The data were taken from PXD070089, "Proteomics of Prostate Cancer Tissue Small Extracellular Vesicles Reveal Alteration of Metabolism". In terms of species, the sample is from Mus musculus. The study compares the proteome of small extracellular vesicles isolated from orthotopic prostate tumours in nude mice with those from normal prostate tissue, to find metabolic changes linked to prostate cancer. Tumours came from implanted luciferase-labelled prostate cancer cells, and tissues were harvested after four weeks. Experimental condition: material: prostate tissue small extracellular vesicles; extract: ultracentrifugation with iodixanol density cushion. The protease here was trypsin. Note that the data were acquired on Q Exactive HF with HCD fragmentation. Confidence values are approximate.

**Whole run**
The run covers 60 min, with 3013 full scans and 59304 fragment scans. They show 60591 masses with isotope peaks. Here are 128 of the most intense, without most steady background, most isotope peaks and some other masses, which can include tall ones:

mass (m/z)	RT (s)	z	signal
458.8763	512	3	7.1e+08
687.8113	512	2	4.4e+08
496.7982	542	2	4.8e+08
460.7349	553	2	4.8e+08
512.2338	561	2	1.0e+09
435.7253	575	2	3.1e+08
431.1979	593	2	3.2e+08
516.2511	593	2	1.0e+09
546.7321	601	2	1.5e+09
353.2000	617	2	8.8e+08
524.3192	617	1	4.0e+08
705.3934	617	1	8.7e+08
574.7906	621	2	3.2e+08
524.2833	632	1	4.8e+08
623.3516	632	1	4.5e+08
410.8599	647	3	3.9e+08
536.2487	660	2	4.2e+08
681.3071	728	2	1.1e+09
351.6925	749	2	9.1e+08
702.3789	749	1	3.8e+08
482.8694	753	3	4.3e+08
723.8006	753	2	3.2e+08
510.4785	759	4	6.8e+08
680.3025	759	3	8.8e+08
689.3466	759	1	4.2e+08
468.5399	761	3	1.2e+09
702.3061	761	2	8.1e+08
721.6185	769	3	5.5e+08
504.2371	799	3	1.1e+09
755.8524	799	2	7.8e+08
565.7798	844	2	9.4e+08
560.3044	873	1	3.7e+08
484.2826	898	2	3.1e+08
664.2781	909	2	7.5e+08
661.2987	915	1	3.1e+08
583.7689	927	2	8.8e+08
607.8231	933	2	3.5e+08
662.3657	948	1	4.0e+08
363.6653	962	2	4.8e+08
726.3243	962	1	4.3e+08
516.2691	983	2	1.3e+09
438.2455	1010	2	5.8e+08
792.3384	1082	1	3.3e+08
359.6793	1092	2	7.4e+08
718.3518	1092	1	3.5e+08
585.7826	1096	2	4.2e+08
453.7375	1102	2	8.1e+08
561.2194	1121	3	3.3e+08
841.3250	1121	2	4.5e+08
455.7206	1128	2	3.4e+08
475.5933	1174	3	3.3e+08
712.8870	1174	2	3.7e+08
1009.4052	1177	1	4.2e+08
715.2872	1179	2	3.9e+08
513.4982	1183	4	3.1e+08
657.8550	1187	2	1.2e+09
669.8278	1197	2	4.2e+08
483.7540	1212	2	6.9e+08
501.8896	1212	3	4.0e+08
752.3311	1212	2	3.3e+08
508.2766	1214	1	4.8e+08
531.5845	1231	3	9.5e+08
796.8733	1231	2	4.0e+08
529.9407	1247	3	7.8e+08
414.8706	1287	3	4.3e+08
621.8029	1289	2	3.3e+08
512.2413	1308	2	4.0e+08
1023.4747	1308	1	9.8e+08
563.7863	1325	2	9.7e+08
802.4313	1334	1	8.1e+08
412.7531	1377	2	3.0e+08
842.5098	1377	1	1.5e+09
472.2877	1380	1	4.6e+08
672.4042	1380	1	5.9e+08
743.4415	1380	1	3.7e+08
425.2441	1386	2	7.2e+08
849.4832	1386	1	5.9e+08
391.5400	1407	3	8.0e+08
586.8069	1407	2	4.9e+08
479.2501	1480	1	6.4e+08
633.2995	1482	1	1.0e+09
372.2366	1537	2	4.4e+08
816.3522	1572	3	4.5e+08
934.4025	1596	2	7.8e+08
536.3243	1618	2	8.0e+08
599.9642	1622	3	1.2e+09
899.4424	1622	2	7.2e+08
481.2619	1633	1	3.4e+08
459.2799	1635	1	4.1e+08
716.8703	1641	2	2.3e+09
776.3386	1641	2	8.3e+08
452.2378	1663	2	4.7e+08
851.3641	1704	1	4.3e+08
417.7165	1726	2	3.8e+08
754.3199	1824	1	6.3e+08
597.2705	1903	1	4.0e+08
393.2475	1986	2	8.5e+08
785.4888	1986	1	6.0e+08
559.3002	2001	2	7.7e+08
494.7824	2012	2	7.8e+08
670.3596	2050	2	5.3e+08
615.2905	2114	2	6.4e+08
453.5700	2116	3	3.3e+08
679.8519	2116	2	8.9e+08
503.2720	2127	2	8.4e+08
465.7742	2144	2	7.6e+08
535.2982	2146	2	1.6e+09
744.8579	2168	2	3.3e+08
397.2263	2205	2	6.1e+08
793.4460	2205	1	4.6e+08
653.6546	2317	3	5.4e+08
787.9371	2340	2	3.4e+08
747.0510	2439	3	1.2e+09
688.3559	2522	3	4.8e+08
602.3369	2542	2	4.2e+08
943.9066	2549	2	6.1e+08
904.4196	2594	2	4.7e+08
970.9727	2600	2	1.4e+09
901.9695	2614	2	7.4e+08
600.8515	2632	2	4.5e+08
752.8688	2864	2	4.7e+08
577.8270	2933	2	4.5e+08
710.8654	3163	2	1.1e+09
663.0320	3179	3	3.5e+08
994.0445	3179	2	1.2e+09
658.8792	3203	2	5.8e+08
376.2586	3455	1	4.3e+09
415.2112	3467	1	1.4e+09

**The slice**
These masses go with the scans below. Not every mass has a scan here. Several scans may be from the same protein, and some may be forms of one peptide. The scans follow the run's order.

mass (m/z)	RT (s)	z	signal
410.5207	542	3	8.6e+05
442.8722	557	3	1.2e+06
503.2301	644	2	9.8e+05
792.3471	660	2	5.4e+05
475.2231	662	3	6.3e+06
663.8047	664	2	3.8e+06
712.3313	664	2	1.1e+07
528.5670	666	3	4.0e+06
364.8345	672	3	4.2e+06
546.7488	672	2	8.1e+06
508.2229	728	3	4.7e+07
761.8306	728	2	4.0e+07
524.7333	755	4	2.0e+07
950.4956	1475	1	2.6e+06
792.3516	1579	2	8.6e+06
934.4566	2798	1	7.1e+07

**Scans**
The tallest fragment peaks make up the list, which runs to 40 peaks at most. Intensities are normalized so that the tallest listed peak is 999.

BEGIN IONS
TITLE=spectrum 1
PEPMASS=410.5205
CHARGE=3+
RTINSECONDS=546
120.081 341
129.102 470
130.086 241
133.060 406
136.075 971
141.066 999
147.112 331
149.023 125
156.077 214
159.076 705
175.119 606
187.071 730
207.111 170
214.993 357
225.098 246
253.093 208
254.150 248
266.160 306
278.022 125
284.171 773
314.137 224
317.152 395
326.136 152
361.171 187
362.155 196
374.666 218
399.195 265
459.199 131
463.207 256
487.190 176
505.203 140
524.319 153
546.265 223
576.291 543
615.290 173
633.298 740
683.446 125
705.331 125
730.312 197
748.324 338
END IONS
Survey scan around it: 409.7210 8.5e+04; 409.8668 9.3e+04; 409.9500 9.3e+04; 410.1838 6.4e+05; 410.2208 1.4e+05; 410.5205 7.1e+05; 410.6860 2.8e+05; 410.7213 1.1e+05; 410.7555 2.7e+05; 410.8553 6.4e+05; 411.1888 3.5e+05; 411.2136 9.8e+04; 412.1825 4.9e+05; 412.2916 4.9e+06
Best candidate: HSHYELC(cam)QR [99%]
Protein: Mucin-2 (Fcgbpl1, E9PVG8)
Interpreted peaks: 136.075 Imm-Y; 175.119 y_1; 225.098 b_2; 362.155 b_3; 463.207 y_3; 576.291 y_4; 705.331 y_5

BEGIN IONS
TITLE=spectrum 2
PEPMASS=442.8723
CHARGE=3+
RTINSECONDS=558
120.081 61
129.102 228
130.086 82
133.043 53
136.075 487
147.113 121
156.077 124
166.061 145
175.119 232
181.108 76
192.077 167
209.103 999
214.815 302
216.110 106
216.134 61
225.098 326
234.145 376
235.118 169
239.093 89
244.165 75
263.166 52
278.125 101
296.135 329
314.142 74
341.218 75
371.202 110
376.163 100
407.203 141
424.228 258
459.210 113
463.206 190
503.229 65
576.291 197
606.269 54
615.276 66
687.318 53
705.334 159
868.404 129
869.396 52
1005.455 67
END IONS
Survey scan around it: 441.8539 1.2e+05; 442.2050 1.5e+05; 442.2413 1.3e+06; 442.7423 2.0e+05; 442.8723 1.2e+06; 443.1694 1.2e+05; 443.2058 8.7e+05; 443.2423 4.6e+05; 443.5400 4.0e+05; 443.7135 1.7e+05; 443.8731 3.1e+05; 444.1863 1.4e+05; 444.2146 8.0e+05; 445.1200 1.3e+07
Relative to scan 1, this peptide measures about 97.06 Da heavier. The peaks in common include that scan's y_1, y_3, y_4 and y_5. Shifted by that mass: scan 1's b_3 to 459.210 (b_4 here).
Best candidate: PHSHYELC(cam)QR [99%]
Protein: Mucin-2 (Fcgbpl1, E9PVG8)
Interpreted peaks: 133.043 Imm-C(cam); 136.075 Imm-Y; 175.119 y_1; 235.118 b_2; 376.163 b_6^2; 459.210 b_4; 463.206 y_3; 503.229 y_7^2; 576.291 y_4; 606.269 y_9-H2O^2; 615.276 y_9^2; 687.318 y_5-H2O; 705.334 y_5; 868.404 y_6; 1005.455 y_7

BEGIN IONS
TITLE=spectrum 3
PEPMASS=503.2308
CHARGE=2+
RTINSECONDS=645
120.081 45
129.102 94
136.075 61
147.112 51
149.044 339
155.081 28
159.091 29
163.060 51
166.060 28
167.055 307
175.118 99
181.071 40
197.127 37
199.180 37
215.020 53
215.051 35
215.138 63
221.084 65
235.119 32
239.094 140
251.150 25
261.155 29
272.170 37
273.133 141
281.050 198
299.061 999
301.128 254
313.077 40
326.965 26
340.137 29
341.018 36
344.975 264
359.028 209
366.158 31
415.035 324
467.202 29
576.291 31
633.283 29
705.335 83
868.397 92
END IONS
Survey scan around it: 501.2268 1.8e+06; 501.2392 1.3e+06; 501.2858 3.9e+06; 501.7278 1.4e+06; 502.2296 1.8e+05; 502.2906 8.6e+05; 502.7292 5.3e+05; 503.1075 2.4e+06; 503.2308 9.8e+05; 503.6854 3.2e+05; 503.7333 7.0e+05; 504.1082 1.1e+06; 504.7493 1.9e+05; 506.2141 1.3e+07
Compared with scan 1, this peptide measures about 224.09 Da lighter. Shared peaks include scan 1's y_1, y_4 and y_5.
Best candidate: HYELC(cam)QR [98%]
Protein: Mucin-2 (Fcgbpl1, E9PVG8)
Interpreted peaks: 136.075 Imm-Y; 175.118 y_1; 273.133 a_2; 301.128 b_2; 576.291 y_4; 705.335 y_5; 868.397 y_6

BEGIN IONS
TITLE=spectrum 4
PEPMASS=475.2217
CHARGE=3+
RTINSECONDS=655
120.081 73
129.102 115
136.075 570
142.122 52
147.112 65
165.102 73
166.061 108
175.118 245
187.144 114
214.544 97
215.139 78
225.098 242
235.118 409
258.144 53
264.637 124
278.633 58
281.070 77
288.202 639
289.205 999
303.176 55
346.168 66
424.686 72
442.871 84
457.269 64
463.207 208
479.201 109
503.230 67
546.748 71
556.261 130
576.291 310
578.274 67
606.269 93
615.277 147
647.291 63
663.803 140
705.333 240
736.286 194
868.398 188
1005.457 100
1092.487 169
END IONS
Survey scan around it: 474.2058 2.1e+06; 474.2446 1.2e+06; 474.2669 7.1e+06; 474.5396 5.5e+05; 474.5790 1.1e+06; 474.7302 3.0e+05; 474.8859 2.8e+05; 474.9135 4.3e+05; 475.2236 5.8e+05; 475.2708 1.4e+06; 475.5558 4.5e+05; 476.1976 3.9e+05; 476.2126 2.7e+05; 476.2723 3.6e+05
Against scan 2, this peptide measures about 97.05 Da heavier. Recurring here: that scan's y_1, y_3, y_4, y_5, y_6, y_7, y_7^2 and y_9^2. Shifted by that mass, divided by the ion's charge: that scan's b_4 to 556.261 (b_5 here), b_6^2 to 424.686 (b_7^2 here).
Best candidate: PPHSHYELC(cam)QR [99%]
Protein: Mucin-2 (Fcgbpl1, E9PVG8)
Interpreted peaks: 136.075 Imm-Y; 175.118 y_1; 225.098 int. HS; 235.118 int. PH; 278.633 b_5^2; 303.176 y_2; 424.686 b_7^2; 442.871 y_10^3; 463.207 y_3; 503.230 y_7^2; 546.748 y_8^2; 556.261 b_5; 576.291 y_4; 606.269 y_9-H2O^2; 615.277 y_9^2; 663.803 y_10^2; 705.333 y_5; 868.398 y_6; 1005.457 y_7; 1092.487 y_8

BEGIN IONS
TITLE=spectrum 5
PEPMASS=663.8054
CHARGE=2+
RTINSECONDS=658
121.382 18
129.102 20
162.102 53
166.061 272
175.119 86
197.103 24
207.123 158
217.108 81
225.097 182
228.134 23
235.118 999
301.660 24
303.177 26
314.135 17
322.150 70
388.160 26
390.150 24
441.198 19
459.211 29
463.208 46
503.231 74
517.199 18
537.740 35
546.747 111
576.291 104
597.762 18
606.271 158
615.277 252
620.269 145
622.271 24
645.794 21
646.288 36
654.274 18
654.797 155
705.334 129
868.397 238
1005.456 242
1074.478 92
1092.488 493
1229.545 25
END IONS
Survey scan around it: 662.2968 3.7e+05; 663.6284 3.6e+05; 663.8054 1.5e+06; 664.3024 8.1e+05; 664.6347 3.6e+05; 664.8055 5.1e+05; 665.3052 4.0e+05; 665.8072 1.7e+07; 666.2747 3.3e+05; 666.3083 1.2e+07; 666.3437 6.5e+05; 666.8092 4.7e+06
Same neutral mass as scan 2, at another charge, but 2 min later. The peaks in common include that scan's y_1, y_3, y_4, y_5, y_6, y_7, y_7^2 and y_9^2.
Best candidate: PHSHYELC(cam)QR [99%]
Protein: Mucin-2 (Fcgbpl1, E9PVG8)
Interpreted peaks: 175.119 y_1; 197.103 int. HS-CO; 207.123 a_2; 217.108 b_2-H2O; 225.097 int. HS; 235.118 b_2; 303.177 y_2; 322.150 b_3; 388.160 int. SHY; 441.198 b_4-H2O; 459.211 b_4; 463.208 y_3; 503.231 y_7^2; 517.199 int. SHYE; 537.740 y_8-H2O^2; 546.747 y_8^2; 576.291 y_4; 606.271 y_9-H2O^2; 615.277 y_9^2; 622.271 b_5; 654.797 precursor-H2O^2; 705.334 y_5; 868.397 y_6; 1005.456 y_7; 1074.478 y_8-H2O; 1092.488 y_8; 1229.545 y_9

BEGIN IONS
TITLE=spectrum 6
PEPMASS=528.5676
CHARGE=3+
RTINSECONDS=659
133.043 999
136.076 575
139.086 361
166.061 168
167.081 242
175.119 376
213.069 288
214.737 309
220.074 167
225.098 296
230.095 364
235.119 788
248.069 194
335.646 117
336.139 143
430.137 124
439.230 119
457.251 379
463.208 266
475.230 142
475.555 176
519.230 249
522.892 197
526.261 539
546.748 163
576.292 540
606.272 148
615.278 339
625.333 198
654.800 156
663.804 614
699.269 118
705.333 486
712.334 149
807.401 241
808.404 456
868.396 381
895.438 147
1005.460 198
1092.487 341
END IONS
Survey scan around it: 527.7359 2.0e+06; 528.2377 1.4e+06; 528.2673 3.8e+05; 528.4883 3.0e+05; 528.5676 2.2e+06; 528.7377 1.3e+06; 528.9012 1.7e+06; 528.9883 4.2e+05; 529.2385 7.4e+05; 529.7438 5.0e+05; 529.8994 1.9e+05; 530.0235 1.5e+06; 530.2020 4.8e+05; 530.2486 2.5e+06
Compared with scan 4, this peptide measures about 160.04 Da heavier. The peaks in common include that scan's y_4, y_5, y_6, y_7, y_8, y_8^2, y_9^2 and y_10^2.
Best candidate: C(cam)PPHSHYELC(cam)QR [99%]
Protein: Mucin-2 (Fcgbpl1, E9PVG8)
Interpreted peaks: 133.043 a_1; 136.076 Imm-Y; 175.119 y_1; 225.098 int. HS; 230.095 a_2; 235.119 int. PH; 463.208 y_3; 522.892 precursor-NH3^3; 546.748 y_8^2; 576.292 y_4; 606.272 y_9-H2O^2; 615.278 y_9^2; 654.800 y_10-H2O^2; 663.804 y_10^2; 705.333 y_5; 712.334 y_11^2; 868.396 y_6; 1005.460 y_7; 1092.487 y_8

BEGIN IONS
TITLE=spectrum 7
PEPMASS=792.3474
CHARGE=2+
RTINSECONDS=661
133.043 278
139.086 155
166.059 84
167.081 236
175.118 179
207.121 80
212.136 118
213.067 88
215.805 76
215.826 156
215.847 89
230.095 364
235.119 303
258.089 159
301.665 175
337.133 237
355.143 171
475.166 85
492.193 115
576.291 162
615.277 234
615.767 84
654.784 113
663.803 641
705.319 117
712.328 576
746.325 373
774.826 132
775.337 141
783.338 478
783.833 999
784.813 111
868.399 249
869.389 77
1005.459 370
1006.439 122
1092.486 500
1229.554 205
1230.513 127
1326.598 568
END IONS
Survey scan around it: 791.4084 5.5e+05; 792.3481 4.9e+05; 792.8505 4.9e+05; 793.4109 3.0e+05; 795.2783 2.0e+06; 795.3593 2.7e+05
Same neutral mass as scan 6, in a different charge state and at about the same time. Recurring here: that scan's y_1, y_4, y_6, y_7, y_8, y_9^2, y_10^2 and y_11^2.
Best candidate: C(cam)PPHSHYELC(cam)QR [99%]
Protein: Mucin-2 (Fcgbpl1, E9PVG8)
Interpreted peaks: 133.043 a_1; 175.118 y_1; 230.095 a_2; 235.119 int. PH; 258.089 b_2; 337.133 b_3-H2O; 355.143 b_3; 576.291 y_4; 615.277 y_9^2; 663.803 y_10^2; 712.328 y_11^2; 783.338 precursor-H2O^2; 783.833 precursor-NH3^2; 868.399 y_6; 1005.459 y_7; 1092.486 y_8; 1229.554 y_9; 1326.598 y_10

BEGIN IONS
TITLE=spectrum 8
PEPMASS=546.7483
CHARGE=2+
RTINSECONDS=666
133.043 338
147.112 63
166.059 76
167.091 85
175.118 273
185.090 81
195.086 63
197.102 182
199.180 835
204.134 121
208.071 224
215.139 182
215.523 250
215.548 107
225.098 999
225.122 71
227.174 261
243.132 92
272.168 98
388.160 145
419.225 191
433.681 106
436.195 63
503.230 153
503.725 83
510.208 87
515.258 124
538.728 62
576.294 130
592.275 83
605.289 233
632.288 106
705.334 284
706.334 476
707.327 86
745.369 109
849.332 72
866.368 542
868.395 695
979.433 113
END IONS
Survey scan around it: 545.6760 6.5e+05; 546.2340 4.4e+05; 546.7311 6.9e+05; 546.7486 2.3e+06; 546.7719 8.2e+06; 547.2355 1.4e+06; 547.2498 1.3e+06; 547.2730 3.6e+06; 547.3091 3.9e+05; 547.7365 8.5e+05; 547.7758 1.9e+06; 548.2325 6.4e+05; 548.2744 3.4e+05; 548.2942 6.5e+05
Against scan 3, this peptide measures about 87.03 Da heavier. Recurring here: that scan's y_1, y_4, y_5 and y_6. Shifted by that mass: scan 3's b_2 to 388.160 (b_3 here).
Best candidate: SHYELC(cam)QR [99%]
Protein: Mucin-2 (Fcgbpl1, E9PVG8)
Interpreted peaks: 133.043 Imm-C(cam); 175.118 y_1; 197.102 a_2; 225.098 b_2; 388.160 b_3; 503.230 y_7^2; 576.294 y_4; 705.334 y_5; 868.395 y_6

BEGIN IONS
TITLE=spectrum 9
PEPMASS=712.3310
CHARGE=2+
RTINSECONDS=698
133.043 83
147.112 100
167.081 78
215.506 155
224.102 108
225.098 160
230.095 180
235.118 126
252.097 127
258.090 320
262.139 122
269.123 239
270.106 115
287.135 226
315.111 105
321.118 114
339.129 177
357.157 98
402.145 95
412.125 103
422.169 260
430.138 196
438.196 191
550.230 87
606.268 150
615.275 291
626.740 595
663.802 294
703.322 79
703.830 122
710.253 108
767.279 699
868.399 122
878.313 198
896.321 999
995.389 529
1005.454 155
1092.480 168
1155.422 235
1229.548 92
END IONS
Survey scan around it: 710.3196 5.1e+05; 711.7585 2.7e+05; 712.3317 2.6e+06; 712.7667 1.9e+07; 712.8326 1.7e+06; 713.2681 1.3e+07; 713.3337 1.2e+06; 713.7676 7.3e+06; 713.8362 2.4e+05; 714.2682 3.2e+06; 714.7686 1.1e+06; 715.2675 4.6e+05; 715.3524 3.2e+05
The same neutral mass as scan 4, at another charge. Shared peaks include scan 4's y_6, y_7, y_8, y_9^2 and y_10^2.
Best candidate: PPHSHYELC(cam)QR [99%]
Protein: Mucin-2 (Fcgbpl1, E9PVG8)
Interpreted peaks: 133.043 Imm-C(cam); 606.268 y_9-H2O^2; 615.275 y_9^2; 663.802 y_10^2; 703.322 precursor-H2O^2; 703.830 precursor-H2O^2 13C; 868.399 y_6; 1005.454 y_7; 1092.480 y_8; 1229.548 y_9

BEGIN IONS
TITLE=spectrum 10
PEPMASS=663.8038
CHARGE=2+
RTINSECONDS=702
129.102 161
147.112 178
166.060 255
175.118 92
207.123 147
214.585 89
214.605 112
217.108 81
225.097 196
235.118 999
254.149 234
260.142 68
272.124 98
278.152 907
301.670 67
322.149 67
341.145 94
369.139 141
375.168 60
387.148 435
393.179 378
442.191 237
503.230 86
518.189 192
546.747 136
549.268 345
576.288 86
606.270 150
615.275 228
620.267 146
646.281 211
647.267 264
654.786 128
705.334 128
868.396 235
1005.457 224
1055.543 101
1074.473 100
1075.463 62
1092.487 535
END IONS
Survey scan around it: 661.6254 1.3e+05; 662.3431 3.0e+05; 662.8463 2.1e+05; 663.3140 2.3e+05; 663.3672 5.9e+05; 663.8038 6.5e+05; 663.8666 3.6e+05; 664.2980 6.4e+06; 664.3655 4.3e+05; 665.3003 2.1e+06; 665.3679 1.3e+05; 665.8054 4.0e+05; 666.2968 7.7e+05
The same neutral mass as scan 2, in a different charge state, but 2 min later. The peaks in common include scan 2's b_2, y_1, y_4, y_5, y_6, y_7, y_7^2 and y_9^2.
Best candidate: PHSHYELC(cam)QR [99%]
Protein: Mucin-2 (Fcgbpl1, E9PVG8)
Interpreted peaks: 175.118 y_1; 207.123 a_2; 217.108 b_2-H2O; 225.097 int. HS; 235.118 b_2; 322.149 b_3; 503.230 y_7^2; 546.747 y_8^2; 576.288 y_4; 606.270 y_9-H2O^2; 615.275 y_9^2; 705.334 y_5; 868.396 y_6; 1005.457 y_7; 1074.473 y_8-H2O; 1075.463 y_8-NH3; 1092.487 y_8

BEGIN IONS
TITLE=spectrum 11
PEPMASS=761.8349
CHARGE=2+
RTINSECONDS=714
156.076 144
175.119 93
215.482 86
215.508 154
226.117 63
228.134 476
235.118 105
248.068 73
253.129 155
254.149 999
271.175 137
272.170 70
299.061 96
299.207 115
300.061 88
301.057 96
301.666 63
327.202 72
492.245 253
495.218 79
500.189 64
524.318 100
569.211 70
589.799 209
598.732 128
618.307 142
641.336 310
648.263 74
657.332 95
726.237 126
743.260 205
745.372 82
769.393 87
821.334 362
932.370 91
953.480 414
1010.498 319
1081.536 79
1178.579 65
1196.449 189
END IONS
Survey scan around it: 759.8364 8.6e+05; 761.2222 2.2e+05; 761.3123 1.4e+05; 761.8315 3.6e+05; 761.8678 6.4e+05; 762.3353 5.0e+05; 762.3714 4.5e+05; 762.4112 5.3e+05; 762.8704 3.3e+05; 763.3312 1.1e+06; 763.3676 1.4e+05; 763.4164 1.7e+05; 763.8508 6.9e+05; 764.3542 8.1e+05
Best candidate: GGLVSC(cam)QPSHC(cam)SPH [90%]
Protein: Mucin-2 (Fcgbpl1, E9PVG8)
Interpreted peaks: 156.076 y_1; 228.134 b_3; 235.118 y_2-H2O; 253.129 y_2; 299.207 a_4; 327.202 b_4; 500.189 y_4; 569.211 int. PSHC(cam)S; 598.732 y_10^2; 648.263 y_11^2; 821.334 y_7; 932.370 y_8-NH3; 1196.449 y_10

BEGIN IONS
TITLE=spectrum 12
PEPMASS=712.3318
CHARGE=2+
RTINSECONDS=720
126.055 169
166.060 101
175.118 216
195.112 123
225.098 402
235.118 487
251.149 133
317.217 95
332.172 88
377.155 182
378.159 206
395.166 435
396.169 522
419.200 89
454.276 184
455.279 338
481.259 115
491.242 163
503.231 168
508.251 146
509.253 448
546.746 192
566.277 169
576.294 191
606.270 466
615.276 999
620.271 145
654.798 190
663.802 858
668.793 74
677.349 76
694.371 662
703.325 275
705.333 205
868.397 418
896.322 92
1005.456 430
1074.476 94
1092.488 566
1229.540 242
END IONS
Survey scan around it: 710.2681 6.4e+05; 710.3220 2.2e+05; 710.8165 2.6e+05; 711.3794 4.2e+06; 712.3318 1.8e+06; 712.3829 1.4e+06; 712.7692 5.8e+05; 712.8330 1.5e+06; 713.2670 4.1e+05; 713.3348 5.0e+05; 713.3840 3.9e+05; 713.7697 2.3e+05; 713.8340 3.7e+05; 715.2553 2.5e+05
The same precursor as scan 9 and at about the same time. Recurring here: scan 9's y_6, y_7, y_8, y_9, y_9^2 and y_10^2.
Best candidate: PPHSHYELC(cam)QR [99%]
Protein: Mucin-2 (Fcgbpl1, E9PVG8)
Interpreted peaks: 175.118 y_1; 195.112 b_2; 225.098 int. HS; 235.118 int. PH; 332.172 b_3; 419.200 b_4; 503.231 y_7^2; 546.746 y_8^2; 576.294 y_4; 606.270 y_9-H2O^2; 615.276 y_9^2; 654.798 y_10-H2O^2; 663.802 y_10^2; 703.325 precursor-H2O^2; 705.333 y_5; 868.397 y_6; 1005.456 y_7; 1074.476 y_8-H2O; 1092.488 y_8; 1229.540 y_9

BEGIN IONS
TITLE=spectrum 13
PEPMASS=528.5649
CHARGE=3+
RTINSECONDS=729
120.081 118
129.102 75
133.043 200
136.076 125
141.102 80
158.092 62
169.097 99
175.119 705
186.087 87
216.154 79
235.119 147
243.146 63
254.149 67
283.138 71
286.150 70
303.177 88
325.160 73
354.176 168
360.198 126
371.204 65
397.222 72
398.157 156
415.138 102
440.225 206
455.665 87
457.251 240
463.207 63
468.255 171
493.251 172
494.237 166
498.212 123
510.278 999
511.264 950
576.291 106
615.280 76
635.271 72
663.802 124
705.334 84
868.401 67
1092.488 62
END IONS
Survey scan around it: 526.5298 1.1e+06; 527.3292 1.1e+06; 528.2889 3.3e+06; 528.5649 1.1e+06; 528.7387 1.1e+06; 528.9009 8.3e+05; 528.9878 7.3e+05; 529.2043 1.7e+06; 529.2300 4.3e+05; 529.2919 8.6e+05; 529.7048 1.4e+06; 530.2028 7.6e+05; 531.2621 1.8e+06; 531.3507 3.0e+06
The same neutral mass as scan 7, at another charge. Recurring here: that scan's y_1, y_4, y_6, y_8, y_9^2 and y_10^2.
Best candidate: C(cam)PPHSHYELC(cam)QR [99%]
Protein: Mucin-2 (Fcgbpl1, E9PVG8)
Interpreted peaks: 133.043 a_1; 136.076 Imm-Y; 158.092 y_1-NH3; 175.119 y_1; 286.150 y_2-NH3; 303.177 y_2; 463.207 y_3; 576.291 y_4; 615.280 y_9^2; 663.802 y_10^2; 705.334 y_5; 868.401 y_6; 1092.488 y_8

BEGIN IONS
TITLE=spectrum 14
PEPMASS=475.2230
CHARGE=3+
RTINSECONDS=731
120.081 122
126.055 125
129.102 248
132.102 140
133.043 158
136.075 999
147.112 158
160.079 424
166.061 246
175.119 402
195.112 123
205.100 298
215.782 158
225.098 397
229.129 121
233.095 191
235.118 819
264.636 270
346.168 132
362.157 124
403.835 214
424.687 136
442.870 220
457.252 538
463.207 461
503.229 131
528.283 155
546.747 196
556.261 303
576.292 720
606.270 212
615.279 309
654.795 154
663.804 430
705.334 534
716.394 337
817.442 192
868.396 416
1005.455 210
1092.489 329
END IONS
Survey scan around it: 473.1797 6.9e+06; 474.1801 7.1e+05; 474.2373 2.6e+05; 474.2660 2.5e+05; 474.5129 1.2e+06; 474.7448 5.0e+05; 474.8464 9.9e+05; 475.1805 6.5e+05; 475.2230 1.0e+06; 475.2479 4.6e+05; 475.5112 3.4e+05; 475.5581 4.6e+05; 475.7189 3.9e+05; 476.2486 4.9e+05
Same neutral mass as scan 9, at another charge. Shared peaks include scan 9's y_6, y_7, y_8, y_9^2 and y_10^2.
Best candidate: PPHSHYELC(cam)QR [99%]
Protein: Mucin-2 (Fcgbpl1, E9PVG8)
Interpreted peaks: 133.043 Imm-C(cam); 136.075 Imm-Y; 175.119 y_1; 195.112 b_2; 225.098 int. HS; 235.118 int. PH; 362.157 int. HSH; 424.687 b_7^2; 442.870 y_10^3; 463.207 y_3; 503.229 y_7^2; 546.747 y_8^2; 556.261 b_5; 576.292 y_4; 606.270 y_9-H2O^2; 615.279 y_9^2; 654.795 y_10-H2O^2; 663.804 y_10^2; 705.334 y_5; 868.396 y_6; 1005.455 y_7; 1092.489 y_8

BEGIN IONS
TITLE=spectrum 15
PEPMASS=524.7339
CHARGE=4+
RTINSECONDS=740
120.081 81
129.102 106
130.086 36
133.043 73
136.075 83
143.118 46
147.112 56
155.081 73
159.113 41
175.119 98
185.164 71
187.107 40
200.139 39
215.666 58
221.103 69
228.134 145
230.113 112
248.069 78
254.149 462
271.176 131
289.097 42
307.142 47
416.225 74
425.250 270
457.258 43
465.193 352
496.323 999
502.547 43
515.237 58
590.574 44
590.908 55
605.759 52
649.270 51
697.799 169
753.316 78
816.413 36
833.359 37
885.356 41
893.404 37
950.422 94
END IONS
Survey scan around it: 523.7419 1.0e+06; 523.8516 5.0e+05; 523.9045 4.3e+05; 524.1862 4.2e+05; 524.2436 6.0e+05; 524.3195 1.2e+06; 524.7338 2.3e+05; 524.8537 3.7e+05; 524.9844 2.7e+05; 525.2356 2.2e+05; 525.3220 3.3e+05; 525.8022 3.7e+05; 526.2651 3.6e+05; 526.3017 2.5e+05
Best candidate: GGLVSC(cam)QPSHC(cam)SPH(cam)EVC(cam)K [15%]; GGLVSC(cam)QPSH(cam)C(cam)SPHEVC(cam)K [10%]; GGLVSC(cam)QPSHC(cam)SPHE(cam)VC(cam)K [10%]; anything else [65%]
Localization is not certain.
Protein: Mucin-2 (Fcgbpl1, E9PVG8), if the peptide is right
Interpreted peaks, taking the likeliest candidate: 129.102 y_1-H2O; 130.086 y_1-NH3; 133.043 Imm-C(cam); 147.112 y_1; 200.139 a_3; 228.134 b_3; 307.142 y_2; 590.574 y_14^3; 590.908 y_14^3 13C; 605.759 y_9^2; 649.270 y_10^2; 697.799 y_11^2; 753.316 y_12-NH3^2; 885.356 y_14^2

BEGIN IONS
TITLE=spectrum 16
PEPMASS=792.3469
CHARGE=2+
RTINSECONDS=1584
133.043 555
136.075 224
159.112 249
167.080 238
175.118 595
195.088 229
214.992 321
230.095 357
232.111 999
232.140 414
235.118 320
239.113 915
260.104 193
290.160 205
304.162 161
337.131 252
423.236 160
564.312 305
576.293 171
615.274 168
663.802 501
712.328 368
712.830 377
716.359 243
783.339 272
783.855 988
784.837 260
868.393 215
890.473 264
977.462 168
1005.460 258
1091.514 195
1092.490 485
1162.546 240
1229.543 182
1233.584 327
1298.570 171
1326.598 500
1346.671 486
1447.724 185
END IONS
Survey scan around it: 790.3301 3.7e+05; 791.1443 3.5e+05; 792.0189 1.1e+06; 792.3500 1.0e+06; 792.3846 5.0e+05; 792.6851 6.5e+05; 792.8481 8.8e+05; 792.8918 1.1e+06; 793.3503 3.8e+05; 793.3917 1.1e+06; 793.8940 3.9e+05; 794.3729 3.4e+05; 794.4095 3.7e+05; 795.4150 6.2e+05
The same precursor as scan 7, but 15 min later. The peaks in common include that scan's y_6, y_7, y_8, y_9, y_9^2, y_10, y_10^2 and y_11^2.
Best candidate: C(cam)PPHSHYELC(cam)QR [99%]
Protein: Mucin-2 (Fcgbpl1, E9PVG8)
Interpreted peaks: 133.043 a_1; 136.075 Imm-Y; 175.118 y_1; 230.095 a_2; 337.131 b_3-H2O; 576.293 y_4; 615.274 y_9^2; 663.802 y_10^2; 712.328 y_11^2; 712.830 y_11^2 13C; 783.339 precursor-H2O^2; 868.393 y_6; 1005.460 y_7; 1092.490 y_8; 1229.543 y_9; 1326.598 y_10

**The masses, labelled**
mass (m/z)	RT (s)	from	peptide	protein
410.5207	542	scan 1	HSHYELC(cam)QR	Fcgbpl1
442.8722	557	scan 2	PHSHYELC(cam)QR	Fcgbpl1
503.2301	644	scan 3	HYELC(cam)QR	Fcgbpl1
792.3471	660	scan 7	C(cam)PPHSHYELC(cam)QR	Fcgbpl1
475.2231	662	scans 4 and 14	PPHSHYELC(cam)QR	Fcgbpl1
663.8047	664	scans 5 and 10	PHSHYELC(cam)QR	Fcgbpl1
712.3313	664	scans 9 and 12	PPHSHYELC(cam)QR	Fcgbpl1
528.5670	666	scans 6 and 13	C(cam)PPHSHYELC(cam)QR	Fcgbpl1
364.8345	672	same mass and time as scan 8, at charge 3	SHYELC(cam)QR	Fcgbpl1
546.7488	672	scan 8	SHYELC(cam)QR	Fcgbpl1
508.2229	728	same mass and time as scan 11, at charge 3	GGLVSC(cam)QPSHC(cam)SPH	Fcgbpl1
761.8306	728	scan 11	GGLVSC(cam)QPSHC(cam)SPH	Fcgbpl1
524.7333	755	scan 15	GGLVSC(cam)QPSHC(cam)SPH(cam)EVC(cam)K (only a guess)	Fcgbpl1, if the peptide is right
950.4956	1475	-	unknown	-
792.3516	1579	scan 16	C(cam)PPHSHYELC(cam)QR	Fcgbpl1
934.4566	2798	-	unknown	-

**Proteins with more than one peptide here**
- Scans 1, 2, 3, 4, 5, 6, 7, 8, 9, 10, 11, 12, 13, 14 and 16: 7 peptides of Mucin-2 (Fcgbpl1, E9PVG8). These scans cover residues 718-729 and 801-814 of its 2581 residues. Scan 15 may belong here too.